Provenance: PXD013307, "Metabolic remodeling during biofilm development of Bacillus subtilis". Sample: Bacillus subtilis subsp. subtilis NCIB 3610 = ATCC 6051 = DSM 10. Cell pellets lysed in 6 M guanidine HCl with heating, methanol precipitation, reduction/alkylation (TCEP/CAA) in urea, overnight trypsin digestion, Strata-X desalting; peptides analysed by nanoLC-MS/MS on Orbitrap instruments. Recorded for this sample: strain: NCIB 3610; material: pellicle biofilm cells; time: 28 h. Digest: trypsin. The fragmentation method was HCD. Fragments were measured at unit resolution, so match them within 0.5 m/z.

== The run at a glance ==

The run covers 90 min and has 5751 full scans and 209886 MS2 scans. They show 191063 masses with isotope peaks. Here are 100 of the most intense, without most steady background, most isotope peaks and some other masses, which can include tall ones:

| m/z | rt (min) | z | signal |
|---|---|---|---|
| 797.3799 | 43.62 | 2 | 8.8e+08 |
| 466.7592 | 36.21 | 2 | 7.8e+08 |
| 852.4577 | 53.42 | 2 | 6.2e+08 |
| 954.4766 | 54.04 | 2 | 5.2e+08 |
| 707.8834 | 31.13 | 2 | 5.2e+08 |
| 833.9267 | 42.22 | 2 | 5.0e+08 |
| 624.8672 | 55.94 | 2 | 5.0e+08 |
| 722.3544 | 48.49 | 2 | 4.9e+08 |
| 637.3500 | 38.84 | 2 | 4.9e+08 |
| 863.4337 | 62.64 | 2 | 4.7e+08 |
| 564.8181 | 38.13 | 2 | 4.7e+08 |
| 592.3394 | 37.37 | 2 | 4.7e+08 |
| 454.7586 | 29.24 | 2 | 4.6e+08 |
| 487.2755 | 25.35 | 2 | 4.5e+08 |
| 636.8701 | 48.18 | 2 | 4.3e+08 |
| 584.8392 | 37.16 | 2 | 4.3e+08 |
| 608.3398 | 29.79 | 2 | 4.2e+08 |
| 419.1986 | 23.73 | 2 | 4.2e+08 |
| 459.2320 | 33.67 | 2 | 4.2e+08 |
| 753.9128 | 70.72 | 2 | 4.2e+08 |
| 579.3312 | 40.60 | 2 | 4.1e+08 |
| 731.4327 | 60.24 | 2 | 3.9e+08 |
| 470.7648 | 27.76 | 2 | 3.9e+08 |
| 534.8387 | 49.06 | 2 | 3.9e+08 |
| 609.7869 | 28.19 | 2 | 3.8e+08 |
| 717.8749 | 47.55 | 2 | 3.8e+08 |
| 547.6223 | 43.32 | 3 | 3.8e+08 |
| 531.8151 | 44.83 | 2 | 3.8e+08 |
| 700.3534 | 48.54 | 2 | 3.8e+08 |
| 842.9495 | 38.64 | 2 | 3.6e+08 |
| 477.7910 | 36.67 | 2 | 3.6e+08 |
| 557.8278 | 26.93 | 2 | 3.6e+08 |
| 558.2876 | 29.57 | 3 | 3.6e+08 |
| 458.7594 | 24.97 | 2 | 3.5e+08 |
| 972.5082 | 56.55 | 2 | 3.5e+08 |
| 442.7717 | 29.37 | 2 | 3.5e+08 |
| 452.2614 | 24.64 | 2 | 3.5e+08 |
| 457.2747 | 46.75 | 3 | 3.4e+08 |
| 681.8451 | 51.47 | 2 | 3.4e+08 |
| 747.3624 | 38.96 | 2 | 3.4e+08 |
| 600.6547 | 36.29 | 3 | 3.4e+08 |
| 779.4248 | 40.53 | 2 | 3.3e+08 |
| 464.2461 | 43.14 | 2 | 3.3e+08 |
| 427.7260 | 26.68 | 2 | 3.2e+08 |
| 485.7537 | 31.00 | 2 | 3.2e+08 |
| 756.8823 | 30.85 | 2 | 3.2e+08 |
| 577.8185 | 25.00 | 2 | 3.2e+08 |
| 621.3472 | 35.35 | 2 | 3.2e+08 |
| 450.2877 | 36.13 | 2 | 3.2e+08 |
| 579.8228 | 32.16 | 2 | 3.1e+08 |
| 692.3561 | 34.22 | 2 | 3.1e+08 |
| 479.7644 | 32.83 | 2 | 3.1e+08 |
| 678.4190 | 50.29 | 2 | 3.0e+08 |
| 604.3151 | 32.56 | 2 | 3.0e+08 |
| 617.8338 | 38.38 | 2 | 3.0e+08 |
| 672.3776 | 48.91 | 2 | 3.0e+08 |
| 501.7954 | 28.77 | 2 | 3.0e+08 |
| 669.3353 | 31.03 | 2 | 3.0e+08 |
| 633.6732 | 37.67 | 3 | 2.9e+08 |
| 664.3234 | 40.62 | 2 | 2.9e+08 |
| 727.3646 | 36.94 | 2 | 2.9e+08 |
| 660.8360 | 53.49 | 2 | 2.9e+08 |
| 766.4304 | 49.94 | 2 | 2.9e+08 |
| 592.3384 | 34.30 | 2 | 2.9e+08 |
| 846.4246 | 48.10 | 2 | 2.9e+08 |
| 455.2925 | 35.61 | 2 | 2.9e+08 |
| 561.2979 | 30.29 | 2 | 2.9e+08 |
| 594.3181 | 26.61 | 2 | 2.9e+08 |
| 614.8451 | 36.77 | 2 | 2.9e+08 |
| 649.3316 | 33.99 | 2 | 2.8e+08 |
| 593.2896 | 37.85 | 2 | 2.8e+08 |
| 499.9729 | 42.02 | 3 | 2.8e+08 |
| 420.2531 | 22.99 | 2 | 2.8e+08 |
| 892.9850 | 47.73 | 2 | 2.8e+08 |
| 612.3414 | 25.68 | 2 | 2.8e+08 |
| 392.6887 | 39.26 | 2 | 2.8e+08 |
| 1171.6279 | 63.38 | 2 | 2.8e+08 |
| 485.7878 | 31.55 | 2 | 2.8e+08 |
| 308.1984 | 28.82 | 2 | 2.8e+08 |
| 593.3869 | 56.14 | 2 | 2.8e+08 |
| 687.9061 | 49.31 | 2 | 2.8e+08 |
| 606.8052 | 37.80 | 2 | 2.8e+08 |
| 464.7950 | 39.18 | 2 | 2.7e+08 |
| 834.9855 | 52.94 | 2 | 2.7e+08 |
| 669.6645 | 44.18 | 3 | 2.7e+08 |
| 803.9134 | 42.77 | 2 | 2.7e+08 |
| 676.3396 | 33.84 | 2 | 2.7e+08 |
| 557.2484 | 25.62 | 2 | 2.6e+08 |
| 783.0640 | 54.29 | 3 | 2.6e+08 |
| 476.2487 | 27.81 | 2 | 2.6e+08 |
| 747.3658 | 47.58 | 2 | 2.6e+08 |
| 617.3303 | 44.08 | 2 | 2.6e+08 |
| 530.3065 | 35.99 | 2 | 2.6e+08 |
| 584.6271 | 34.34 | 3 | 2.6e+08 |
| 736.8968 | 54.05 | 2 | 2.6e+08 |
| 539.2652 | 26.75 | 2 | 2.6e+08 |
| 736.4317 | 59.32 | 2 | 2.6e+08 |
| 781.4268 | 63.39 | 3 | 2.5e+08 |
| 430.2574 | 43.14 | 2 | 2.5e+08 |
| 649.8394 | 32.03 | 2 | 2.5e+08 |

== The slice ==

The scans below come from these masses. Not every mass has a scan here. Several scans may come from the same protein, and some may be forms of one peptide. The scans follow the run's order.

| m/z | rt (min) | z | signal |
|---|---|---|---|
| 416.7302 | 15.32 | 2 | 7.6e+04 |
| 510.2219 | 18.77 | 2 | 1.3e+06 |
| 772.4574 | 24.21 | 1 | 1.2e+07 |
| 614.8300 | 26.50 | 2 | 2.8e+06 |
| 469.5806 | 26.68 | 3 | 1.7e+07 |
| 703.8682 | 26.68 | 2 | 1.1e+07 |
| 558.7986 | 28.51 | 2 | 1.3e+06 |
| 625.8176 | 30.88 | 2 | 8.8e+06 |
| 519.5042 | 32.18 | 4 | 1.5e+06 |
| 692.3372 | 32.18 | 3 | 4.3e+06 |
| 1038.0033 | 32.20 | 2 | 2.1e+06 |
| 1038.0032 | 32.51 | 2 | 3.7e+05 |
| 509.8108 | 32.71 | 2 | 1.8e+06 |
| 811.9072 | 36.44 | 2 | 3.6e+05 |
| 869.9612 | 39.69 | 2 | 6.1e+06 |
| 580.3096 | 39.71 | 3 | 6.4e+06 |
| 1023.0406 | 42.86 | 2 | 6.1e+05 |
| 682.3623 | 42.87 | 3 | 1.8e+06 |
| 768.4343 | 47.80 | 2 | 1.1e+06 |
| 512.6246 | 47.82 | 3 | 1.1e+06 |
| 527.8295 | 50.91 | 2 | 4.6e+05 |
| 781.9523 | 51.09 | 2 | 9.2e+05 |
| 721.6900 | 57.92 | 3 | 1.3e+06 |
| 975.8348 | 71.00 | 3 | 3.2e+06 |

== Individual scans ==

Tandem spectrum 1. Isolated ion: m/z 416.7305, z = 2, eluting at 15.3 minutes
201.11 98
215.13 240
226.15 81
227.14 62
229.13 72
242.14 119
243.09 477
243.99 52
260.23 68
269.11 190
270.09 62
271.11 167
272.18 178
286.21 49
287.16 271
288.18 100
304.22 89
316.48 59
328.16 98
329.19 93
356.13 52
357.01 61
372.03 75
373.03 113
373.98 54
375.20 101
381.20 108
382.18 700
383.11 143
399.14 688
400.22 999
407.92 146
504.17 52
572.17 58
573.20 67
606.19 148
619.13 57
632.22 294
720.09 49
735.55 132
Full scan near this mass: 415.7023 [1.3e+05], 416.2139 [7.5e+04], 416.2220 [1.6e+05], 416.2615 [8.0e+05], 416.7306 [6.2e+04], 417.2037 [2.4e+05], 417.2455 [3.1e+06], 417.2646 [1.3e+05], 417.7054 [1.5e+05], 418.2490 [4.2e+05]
Ion assignments:
mz,ion
632.22,y5
381.20,y6^2+ +E
201.11,b2 +AE
573.20,b5 +SER
287.16,b5^2+
242.14,y2-H2O
243.09,y2-NH3
399.14,b4-H2O
407.92,precursor-H2O^2+
Proposed peptide: AESERLK (0.60)

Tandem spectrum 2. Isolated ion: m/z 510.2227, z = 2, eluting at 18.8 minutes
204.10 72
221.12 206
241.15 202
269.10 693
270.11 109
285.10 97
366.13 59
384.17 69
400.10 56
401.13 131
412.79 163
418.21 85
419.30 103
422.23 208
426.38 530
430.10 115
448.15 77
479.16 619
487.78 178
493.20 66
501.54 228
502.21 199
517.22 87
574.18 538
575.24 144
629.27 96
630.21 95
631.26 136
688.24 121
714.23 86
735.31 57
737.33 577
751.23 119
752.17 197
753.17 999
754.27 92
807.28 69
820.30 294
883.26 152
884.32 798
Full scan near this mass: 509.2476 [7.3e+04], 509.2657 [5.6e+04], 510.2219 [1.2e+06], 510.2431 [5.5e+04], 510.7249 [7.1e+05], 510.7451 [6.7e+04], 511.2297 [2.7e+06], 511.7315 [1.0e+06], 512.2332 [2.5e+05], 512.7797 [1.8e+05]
Ion assignments: none made
Proposed peptide: no reliable match

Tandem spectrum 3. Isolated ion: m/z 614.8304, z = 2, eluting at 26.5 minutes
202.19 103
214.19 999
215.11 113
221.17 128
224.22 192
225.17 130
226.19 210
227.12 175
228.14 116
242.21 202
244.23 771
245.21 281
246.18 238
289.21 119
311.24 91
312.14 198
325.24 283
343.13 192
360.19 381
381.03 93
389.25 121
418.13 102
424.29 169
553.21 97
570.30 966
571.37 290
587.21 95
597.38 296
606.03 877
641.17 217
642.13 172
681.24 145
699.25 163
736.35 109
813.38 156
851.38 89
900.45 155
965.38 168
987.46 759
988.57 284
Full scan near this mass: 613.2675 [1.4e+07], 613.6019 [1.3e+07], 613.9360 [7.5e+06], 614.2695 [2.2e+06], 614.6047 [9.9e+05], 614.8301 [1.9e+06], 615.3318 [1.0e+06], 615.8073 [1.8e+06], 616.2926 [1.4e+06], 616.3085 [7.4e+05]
Ion assignments:
mz,ion
246.18,y2 +VK
360.19,y3 +N
570.30,y5 +PI
699.25,y6 +E
813.38,y7 +N
900.45,y8 +S
987.46,y9 +S
242.21,b2 +QI
343.13,y3-NH3
312.14,b3-NH3
641.17,b6-H2O
851.38,b8-H2O
965.38,b9-H2O
214.19,a2
606.03,precursor-H2O^2+
571.37,y5 isotope
988.57,y9 isotope
Proposed peptide: QISSNEPINVK (0.99)

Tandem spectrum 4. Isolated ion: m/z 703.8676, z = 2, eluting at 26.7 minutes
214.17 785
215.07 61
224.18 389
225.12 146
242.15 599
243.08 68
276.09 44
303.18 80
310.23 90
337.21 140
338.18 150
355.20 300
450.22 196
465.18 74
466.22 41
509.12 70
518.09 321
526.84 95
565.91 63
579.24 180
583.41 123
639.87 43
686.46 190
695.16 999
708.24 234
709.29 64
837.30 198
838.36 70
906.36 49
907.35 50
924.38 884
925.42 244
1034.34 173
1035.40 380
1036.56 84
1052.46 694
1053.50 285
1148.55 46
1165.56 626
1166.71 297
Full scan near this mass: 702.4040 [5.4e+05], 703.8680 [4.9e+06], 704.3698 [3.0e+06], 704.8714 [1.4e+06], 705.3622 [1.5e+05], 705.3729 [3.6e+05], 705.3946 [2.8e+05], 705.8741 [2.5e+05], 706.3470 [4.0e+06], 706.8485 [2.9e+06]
Ion assignments:
mz,ion
303.18,y2 +KR
450.22,y3 +F
579.24,y4 +E
708.24,y5 +E
837.30,y6 +E
924.38,y7 +S
1052.46,y8 +Q
526.84,y8^2+
1165.56,y9 +I
583.41,y9^2+
639.87,y10^2+ +L
242.15,b2 +QL
355.20,b3 +I
906.36,y7-H2O
907.35,y7-NH3
1034.34,y8-H2O
1035.40,y8-NH3
1148.55,y9-NH3
224.18,b2-H2O
337.21,b3-H2O
338.18,b3-NH3
465.18,b4-H2O
214.17,a2
695.16,precursor-H2O^2+
709.29,y5 isotope
838.36,y6 isotope
925.42,y7 isotope
1036.56,y8-NH3 isotope
1053.50,y8 isotope
1166.71,y9 isotope
Proposed peptide: QLIQSEEEFKR (0.99)

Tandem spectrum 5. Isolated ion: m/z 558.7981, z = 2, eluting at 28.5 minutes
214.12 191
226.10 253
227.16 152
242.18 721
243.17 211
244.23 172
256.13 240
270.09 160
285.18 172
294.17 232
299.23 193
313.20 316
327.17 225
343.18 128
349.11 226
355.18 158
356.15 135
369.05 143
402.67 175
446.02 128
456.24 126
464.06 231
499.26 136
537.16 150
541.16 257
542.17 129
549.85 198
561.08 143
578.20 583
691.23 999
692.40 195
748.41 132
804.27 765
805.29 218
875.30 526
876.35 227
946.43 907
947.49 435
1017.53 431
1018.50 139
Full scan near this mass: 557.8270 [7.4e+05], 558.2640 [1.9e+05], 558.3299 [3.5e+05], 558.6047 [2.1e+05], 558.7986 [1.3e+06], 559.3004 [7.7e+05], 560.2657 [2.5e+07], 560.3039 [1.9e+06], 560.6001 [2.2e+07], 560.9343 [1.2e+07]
Ion assignments:
mz,ion
349.11,y3 +SDK
464.06,y4 +D
578.20,y5 +N
691.23,y6 +L
804.27,y7 +L
402.67,y7^2+
875.30,y8 +A
946.43,y9 +A
1017.53,y10 +A
242.18,b3 +VAA
313.20,b4 +A
561.08,y5-NH3
214.12,a3
285.18,a4
549.85,precursor-H2O^2+
692.40,y6 isotope
805.29,y7 isotope
876.35,y8 isotope
947.49,y9 isotope
1018.50,y10 isotope
Proposed peptide: VAAALLNDSDK (0.99)

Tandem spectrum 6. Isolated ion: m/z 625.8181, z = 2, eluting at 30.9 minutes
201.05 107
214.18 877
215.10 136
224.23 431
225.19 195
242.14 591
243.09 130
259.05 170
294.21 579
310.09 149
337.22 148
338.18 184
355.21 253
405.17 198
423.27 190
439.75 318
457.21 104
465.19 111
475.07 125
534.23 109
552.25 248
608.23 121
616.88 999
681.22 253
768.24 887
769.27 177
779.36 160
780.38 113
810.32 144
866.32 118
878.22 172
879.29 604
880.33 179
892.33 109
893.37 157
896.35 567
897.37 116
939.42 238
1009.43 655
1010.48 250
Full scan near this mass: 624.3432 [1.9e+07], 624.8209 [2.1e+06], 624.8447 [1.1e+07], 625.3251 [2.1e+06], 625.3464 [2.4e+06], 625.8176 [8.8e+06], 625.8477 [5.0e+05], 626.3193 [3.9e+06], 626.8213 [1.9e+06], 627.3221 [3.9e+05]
Compared with scan 4, the neutral mass is about 156.10 Da lighter. Recurring here: that scan's b2 and b3. Shifted by that mass: scan 4's y3 to 294.21 (y2 here), y4 to 423.27 (y3 here), y5 to 552.25 (y4 here), y6 to 681.22 (y5 here), y7 to 768.24 (y6 here).
Ion assignments:
mz,ion
294.21,y2 +FK
423.27,y3 +E
552.25,y4 +E
681.22,y5 +E
768.24,y6 +S
896.35,y7 +Q
1009.43,y8 +I
242.14,b2 +QL
355.21,b3 +I
405.17,y3-H2O
534.23,y4-H2O
337.22,b3-H2O
338.18,b3-NH3
465.19,b4-H2O
810.32,b7-H2O
939.42,b8-H2O
214.18,a2
616.88,precursor-H2O^2+
769.27,y6 isotope
897.37,y7 isotope
1010.48,y8 isotope
Proposed peptide: QLIQSEEEFK (0.99)

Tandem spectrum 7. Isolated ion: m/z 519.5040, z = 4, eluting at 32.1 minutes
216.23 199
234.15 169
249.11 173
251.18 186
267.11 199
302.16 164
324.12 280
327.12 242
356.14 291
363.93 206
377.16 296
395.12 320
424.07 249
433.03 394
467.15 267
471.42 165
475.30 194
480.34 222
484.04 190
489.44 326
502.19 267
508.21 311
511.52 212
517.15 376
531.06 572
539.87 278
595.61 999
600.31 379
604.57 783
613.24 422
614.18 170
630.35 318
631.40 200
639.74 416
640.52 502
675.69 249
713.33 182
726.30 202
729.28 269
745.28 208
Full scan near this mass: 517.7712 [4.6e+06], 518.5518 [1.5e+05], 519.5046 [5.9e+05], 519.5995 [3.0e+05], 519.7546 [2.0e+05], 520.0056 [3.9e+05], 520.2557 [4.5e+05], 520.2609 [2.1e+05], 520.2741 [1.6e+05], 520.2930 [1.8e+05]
Ion assignments:
mz,ion
356.14,y3 +HLS
484.04,y4 +Q
613.24,y5 +E
726.30,y6 +I
363.93,y6^2+
630.35,y17^3+
324.12,b2 +WH
433.03,b7^2+
489.44,b8^2+ +I
539.87,b9^2+ +T
604.57,b10^2+ +E
639.74,b11^2+ +A
675.69,b12^2+ +A
467.15,y4-NH3
614.18,y5 isotope
Proposed peptide: WHTSHSQITEAAIEQHLS (0.99)

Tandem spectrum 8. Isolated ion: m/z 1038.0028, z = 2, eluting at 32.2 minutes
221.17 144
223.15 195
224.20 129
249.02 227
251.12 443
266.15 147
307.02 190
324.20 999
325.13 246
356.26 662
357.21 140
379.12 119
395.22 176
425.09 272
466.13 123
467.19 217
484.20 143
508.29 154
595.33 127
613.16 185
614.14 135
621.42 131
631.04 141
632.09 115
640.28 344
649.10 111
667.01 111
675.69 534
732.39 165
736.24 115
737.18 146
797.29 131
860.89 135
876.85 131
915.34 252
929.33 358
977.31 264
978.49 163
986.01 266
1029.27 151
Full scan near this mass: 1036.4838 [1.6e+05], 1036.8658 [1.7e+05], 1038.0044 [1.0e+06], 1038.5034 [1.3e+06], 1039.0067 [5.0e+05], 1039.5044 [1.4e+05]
The same neutral mass as scan 7, in a different charge state and at about the same time. Shared peaks include that scan's b2, b12^2+, y3, y4 and y5.
Ion assignments:
mz,ion
356.26,y3 +HLS
484.20,y4 +Q
613.16,y5 +E
797.29,y7 +AI
324.20,b2 +WH
425.09,b3 +T
649.10,b5 +SH
736.24,b6 +S
977.31,b8 +QI
640.28,b11^2+ +TEA
675.69,b12^2+ +A
929.33,b16^2+
466.13,y4-H2O
467.19,y4-NH3
1029.27,precursor-H2O^2+
357.21,y3 isotope
978.49,b8 isotope
Proposed peptide: WHTSHSQITEAAIEQHLS (0.99)

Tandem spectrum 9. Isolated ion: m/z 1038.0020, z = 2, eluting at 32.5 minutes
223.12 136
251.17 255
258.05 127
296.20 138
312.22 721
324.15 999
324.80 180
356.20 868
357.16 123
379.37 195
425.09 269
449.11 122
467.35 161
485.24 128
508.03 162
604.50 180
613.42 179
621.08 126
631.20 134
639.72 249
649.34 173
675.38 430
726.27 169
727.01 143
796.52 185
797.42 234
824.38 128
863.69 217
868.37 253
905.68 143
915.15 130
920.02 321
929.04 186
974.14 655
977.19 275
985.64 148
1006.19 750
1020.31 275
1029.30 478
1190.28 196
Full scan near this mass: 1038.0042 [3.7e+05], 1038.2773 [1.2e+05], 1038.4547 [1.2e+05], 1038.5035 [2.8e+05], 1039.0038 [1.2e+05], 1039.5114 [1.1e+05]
Same precursor as scan 8 and at about the same time. Recurring here: that scan's b2, b3, b5, b12^2+, b16^2+, y3, y5 and y7.
Ion assignments:
mz,ion
356.20,y3 +HLS
613.42,y5 +EQ
726.27,y6 +I
797.42,y7 +A
868.37,y8 +A
324.15,b2 +WH
425.09,b3 +T
649.34,b5 +SH
604.50,b10^2+
675.38,b12^2+ +AA
796.52,b14^2+ +IE
929.04,b16^2+ +QH
985.64,b17^2+ +L
631.20,b5-H2O
296.20,a2
1029.30,precursor-H2O^2+
357.16,y3 isotope
Proposed peptide: WHTSHSQITEAAIEQHLS (0.99)

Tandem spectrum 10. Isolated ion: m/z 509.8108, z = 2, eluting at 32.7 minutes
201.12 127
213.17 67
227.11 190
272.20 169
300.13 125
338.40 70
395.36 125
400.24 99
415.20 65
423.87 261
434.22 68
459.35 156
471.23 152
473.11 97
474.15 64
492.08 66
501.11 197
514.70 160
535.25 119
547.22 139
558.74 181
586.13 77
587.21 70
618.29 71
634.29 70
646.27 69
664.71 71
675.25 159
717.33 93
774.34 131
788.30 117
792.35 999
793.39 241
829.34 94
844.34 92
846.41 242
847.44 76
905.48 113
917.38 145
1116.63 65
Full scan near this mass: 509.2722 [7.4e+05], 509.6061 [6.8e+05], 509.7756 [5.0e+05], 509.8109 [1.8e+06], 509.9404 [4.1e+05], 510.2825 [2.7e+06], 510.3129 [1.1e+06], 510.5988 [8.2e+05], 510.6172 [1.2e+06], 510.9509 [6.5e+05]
Ion assignments:
mz,ion
434.22,y4
535.25,y5 +T
634.29,y6 +V
792.35,y8 +GT
905.48,y9 +I
227.11,b2 +LI
717.33,y7-H2O
774.34,y8-H2O
793.39,y8 isotope
Proposed peptide: LIGTVTSSLK (0.99)

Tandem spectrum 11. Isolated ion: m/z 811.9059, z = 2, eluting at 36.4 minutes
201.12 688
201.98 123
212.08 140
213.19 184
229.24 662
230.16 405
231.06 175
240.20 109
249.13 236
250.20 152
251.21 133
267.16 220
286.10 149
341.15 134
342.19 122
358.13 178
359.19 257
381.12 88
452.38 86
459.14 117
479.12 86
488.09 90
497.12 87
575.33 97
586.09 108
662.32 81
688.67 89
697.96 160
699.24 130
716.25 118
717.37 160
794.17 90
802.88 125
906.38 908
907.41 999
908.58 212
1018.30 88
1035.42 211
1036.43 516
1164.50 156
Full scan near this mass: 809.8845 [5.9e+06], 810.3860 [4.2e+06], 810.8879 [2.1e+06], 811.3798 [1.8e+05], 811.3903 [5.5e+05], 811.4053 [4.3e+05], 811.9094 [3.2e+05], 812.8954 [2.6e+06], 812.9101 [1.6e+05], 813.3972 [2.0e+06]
Ion assignments:
mz,ion
697.96,y13^2+
229.24,b2 +NN
212.08,b2-NH3
381.12,b4-H2O
201.12,a2
802.88,precursor-H2O^2+
Proposed peptide: NNIGVESNSTFEIAK (0.60)

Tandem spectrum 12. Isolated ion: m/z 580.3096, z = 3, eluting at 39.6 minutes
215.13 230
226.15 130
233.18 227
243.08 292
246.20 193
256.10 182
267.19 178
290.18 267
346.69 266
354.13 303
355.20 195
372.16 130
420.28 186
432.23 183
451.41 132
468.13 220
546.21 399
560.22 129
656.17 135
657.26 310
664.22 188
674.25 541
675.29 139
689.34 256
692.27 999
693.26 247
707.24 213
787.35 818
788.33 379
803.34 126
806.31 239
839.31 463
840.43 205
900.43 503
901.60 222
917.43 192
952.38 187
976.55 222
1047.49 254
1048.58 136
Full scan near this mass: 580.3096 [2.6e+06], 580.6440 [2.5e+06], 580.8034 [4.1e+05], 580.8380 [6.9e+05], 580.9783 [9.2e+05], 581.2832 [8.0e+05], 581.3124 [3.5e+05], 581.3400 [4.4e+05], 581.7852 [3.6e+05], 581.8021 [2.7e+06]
Ion assignments:
mz,ion
246.20,y2 +VK
432.23,y4 +GE
546.21,y5 +N
674.25,y6 +Q
787.35,y7 +I
900.43,y8 +I
1047.49,y9 +F
354.13,b3 +HES
226.15,b4^2+ +P
290.18,b5^2+ +Q
692.27,b6 +I
346.69,b6^2+
839.31,b7 +F
420.28,b7^2+
952.38,b8 +I
656.17,y6-H2O
657.26,y6-NH3
664.22,a6
468.13,b8-NH3^2+ or b8-H2O^2+
675.29,y6 isotope
788.33,y7 isotope
840.43,b7 isotope
901.60,y8 isotope
1048.58,y9 isotope
Proposed peptide: HESPQIFIIQNGEVK (0.99)

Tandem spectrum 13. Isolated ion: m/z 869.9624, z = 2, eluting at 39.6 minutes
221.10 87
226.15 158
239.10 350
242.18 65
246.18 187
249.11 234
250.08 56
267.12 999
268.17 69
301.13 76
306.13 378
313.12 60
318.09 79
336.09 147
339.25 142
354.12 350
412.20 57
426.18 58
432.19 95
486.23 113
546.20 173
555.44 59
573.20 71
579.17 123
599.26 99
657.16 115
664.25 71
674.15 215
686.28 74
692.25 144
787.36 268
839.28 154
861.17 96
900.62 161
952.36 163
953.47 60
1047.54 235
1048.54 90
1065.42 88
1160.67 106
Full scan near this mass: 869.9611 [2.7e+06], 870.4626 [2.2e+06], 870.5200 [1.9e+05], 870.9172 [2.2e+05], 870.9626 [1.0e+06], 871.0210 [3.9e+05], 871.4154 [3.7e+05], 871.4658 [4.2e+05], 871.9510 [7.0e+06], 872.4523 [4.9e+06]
The same neutral mass as scan 12, in a different charge state and at about the same time. Recurring here: that scan's b7, b8, y2, y4, y5, y7, y8 and y9.
Ion assignments:
mz,ion
246.18,y2 +VK
432.19,y4 +GE
546.20,y5 +N
787.36,y7 +IQ
900.62,y8 +I
1047.54,y9 +F
1160.67,y10 +I
267.12,b2 +HE
354.12,b3 +S
579.17,b5 +PQ
692.25,b6 +I
839.28,b7 +F
952.36,b8 +I
1065.42,b9 +I
657.16,y6-NH3
249.11,b2-H2O
336.09,b3-H2O
239.10,a2
664.25,a6
674.15,y6 or b6-H2O
861.17,precursor-H2O^2+
953.47,b8 isotope
Proposed peptide: HESPQIFIIQNGEVK (0.99)

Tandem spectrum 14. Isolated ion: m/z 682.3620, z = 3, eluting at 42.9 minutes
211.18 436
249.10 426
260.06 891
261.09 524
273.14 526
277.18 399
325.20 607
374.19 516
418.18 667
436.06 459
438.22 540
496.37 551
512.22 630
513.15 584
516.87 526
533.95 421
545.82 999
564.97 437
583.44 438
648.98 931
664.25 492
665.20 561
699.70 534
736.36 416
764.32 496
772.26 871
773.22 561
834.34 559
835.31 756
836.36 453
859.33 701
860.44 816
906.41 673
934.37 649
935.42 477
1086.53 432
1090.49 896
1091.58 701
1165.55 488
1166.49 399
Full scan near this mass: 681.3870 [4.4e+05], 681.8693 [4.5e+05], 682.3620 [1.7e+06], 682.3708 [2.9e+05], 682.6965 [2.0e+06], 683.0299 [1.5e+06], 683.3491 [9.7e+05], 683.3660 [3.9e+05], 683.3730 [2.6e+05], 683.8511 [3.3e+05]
Ion assignments:
mz,ion
260.06,y2 +IK
512.22,y4 +HD
772.26,y6 +PY
859.33,y7 +S
1086.53,y9 +NI
648.98,y11^2+ +PI
699.70,y12^2+ +T
773.22,y6 isotope
Proposed peptide: VSGQYITPINISPYHDIK (0.90)

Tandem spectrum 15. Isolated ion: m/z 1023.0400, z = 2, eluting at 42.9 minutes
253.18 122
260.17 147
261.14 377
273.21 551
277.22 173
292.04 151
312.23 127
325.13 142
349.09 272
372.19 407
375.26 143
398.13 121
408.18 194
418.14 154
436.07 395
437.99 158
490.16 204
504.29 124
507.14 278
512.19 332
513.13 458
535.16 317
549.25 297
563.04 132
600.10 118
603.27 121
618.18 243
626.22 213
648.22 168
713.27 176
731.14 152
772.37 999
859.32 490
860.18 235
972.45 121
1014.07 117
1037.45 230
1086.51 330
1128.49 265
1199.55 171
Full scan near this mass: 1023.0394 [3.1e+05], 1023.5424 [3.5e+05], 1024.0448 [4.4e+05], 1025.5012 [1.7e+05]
Same neutral mass as scan 14, in a different charge state and at about the same time. The peaks in common include scan 14's y2, y4, y6, y7 and y9.
Ion assignments:
mz,ion
260.17,y2 +IK
375.26,y3 +D
512.19,y4 +H
772.37,y6 +PY
859.32,y7 +S
972.45,y8 +I
1086.51,y9 +N
1199.55,y10 +I
372.19,b4
535.16,b5 +Y
648.22,b6 +I
507.14,a5
1014.07,precursor-H2O^2+
860.18,y7 isotope
Proposed peptide: VSGQYITPINISPYHDIK (0.99)

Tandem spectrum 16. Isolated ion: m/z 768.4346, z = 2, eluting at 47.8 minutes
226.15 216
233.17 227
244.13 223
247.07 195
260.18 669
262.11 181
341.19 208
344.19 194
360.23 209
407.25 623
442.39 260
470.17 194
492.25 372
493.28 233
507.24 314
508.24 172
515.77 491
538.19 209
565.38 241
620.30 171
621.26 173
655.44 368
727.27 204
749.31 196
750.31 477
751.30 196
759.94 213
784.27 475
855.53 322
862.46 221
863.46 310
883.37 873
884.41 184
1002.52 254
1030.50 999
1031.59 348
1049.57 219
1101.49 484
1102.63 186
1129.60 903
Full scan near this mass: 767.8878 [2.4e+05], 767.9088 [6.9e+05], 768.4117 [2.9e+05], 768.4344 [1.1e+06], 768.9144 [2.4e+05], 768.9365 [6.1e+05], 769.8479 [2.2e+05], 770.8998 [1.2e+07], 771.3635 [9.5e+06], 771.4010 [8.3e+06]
Ion assignments:
mz,ion
260.18,y2 +LK
407.25,y3 +F
341.19,b3 +RIA
470.17,b4 +E
727.27,b6 +QE
784.27,b7 +G
883.37,b8 +V
1030.50,b9 +F
515.77,b9^2+
1129.60,b10 +V
565.38,b10^2+
1049.57,y9-NH3
1002.52,a9
442.39,b8^2+ or a4
884.41,b8 isotope
1031.59,b9 isotope
Proposed peptide: RIAEQEGVFVFLK (0.99)

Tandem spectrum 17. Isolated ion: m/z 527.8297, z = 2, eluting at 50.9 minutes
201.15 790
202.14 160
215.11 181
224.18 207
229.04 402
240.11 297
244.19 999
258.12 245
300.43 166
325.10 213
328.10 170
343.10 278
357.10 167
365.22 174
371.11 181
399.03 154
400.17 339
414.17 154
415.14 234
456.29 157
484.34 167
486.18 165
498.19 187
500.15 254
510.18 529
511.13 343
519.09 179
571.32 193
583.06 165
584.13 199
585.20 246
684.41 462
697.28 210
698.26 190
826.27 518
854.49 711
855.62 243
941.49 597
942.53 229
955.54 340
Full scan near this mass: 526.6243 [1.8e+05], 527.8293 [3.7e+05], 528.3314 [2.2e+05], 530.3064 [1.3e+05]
Ion assignments:
mz,ion
244.19,y2 +PK
357.10,y3 +I
456.29,y4 +V
571.32,y5 +D
684.41,y6 +L
854.49,y8 +GL
941.49,y9 +S
201.15,b2 +LS
258.12,b3 +G
371.11,b4 +L
484.34,b5 +L
240.11,b3-H2O
519.09,precursor-H2O^2+
855.62,y8 isotope
942.53,y9 isotope
Proposed peptide: LSGLLDVIPK (0.99)

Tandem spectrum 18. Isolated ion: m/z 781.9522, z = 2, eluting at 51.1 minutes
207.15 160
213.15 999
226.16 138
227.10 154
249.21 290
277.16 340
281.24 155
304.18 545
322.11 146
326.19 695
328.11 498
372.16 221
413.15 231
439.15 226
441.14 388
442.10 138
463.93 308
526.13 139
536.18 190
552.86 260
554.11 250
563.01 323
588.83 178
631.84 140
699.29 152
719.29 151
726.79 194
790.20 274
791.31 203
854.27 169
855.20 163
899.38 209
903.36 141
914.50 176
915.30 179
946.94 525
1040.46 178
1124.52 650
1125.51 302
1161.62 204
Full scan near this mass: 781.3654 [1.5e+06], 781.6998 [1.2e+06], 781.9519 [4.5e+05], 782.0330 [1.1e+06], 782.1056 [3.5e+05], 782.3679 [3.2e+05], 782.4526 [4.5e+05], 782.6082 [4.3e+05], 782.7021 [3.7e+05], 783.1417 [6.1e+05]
Ion assignments:
mz,ion
536.18,y4
699.29,y5 +Y
899.38,y7 +SI
1124.52,y9 +PQ
563.01,y9^2+
213.15,b2 +IV
326.19,b3 +I
439.15,b4 +L
372.16,y3-NH3
1125.51,y9 isotope
Proposed peptide: IVILPQSIYFQNK (0.99)

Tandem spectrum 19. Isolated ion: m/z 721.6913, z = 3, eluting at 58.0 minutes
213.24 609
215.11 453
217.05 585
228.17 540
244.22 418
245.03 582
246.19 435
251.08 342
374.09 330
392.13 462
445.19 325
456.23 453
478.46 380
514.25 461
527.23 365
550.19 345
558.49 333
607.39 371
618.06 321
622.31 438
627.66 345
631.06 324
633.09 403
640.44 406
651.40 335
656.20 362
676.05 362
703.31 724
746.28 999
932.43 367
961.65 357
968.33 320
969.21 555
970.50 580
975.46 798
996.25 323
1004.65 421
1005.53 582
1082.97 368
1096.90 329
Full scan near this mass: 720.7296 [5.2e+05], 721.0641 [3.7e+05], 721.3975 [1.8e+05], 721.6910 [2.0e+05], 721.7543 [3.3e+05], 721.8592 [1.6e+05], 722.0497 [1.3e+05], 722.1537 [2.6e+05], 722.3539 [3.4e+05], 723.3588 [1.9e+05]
Ion assignments: none made
Proposed peptide: no reliable match

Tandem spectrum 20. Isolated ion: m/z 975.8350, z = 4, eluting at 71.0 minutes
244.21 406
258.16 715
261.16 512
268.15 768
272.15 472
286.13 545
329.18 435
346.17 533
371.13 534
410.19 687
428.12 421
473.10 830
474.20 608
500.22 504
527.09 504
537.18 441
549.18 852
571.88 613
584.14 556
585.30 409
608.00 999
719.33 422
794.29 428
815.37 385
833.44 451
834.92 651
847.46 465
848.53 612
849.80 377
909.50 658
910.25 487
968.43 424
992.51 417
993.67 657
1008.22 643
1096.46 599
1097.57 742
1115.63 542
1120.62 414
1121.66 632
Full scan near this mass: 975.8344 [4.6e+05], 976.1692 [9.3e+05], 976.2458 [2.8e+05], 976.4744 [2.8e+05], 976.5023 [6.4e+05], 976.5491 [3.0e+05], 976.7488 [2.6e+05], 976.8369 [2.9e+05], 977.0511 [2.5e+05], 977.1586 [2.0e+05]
Ion assignments: none made
Proposed peptide: no peptide assigned

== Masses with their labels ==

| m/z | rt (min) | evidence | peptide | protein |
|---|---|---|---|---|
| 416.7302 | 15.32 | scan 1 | AESERLK (uncertain) | - |
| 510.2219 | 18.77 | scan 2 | unknown | - |
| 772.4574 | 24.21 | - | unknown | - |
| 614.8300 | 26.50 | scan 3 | QISSNEPINVK | yddM |
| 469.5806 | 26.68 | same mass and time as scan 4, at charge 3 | QLIQSEEEFKR | brxC |
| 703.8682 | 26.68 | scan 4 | QLIQSEEEFKR | brxC |
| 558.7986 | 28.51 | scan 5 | VAAALLNDSDK | yddM |
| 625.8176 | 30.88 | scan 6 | QLIQSEEEFK | brxC |
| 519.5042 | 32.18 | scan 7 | WHTSHSQITEAAIEQHLS | brxC |
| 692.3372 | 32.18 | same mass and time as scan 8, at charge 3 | WHTSHSQITEAAIEQHLS | brxC |
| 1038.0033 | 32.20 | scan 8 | WHTSHSQITEAAIEQHLS | brxC |
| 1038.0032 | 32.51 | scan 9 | WHTSHSQITEAAIEQHLS | brxC |
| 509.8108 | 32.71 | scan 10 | LIGTVTSSLK | yddM |
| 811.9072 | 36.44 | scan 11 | NNIGVESNSTFEIAK (uncertain) | yddM, if the peptide is right |
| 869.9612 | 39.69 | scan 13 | HESPQIFIIQNGEVK | brxC |
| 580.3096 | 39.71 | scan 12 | HESPQIFIIQNGEVK | brxC |
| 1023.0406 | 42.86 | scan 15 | VSGQYITPINISPYHDIK | yddM |
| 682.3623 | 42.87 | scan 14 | VSGQYITPINISPYHDIK | yddM |
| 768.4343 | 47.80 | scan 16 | RIAEQEGVFVFLK | brxC |
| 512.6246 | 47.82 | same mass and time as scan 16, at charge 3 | RIAEQEGVFVFLK | brxC |
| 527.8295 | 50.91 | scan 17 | LSGLLDVIPK | epsO |
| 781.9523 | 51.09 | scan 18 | IVILPQSIYFQNK | epsO |
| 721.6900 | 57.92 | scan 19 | unknown | - |
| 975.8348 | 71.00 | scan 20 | unknown | - |

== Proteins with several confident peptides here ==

- Scans 3, 5, 10, 14 and 15: 4 peptides of Uncharacterized protein YddM (yddM, P96650). These scans cover residues 49-66, 80-90, 275-284 and 301-311 of its 313 residues. Scan 11 may belong here too.
- Scans 4, 6, 7, 8, 9, 12, 13 and 16: 5 peptides of Monothiol bacilliredoxin BrxC (brxC, P39914). These scans cover residues 4-26 and 76-108 of its 108 residues.
- Scans 17 and 18: 2 peptides of Putative pyruvyl transferase EpsO (epsO, P71065). These scans cover residues 14-23 and 110-122 of its 322 residues.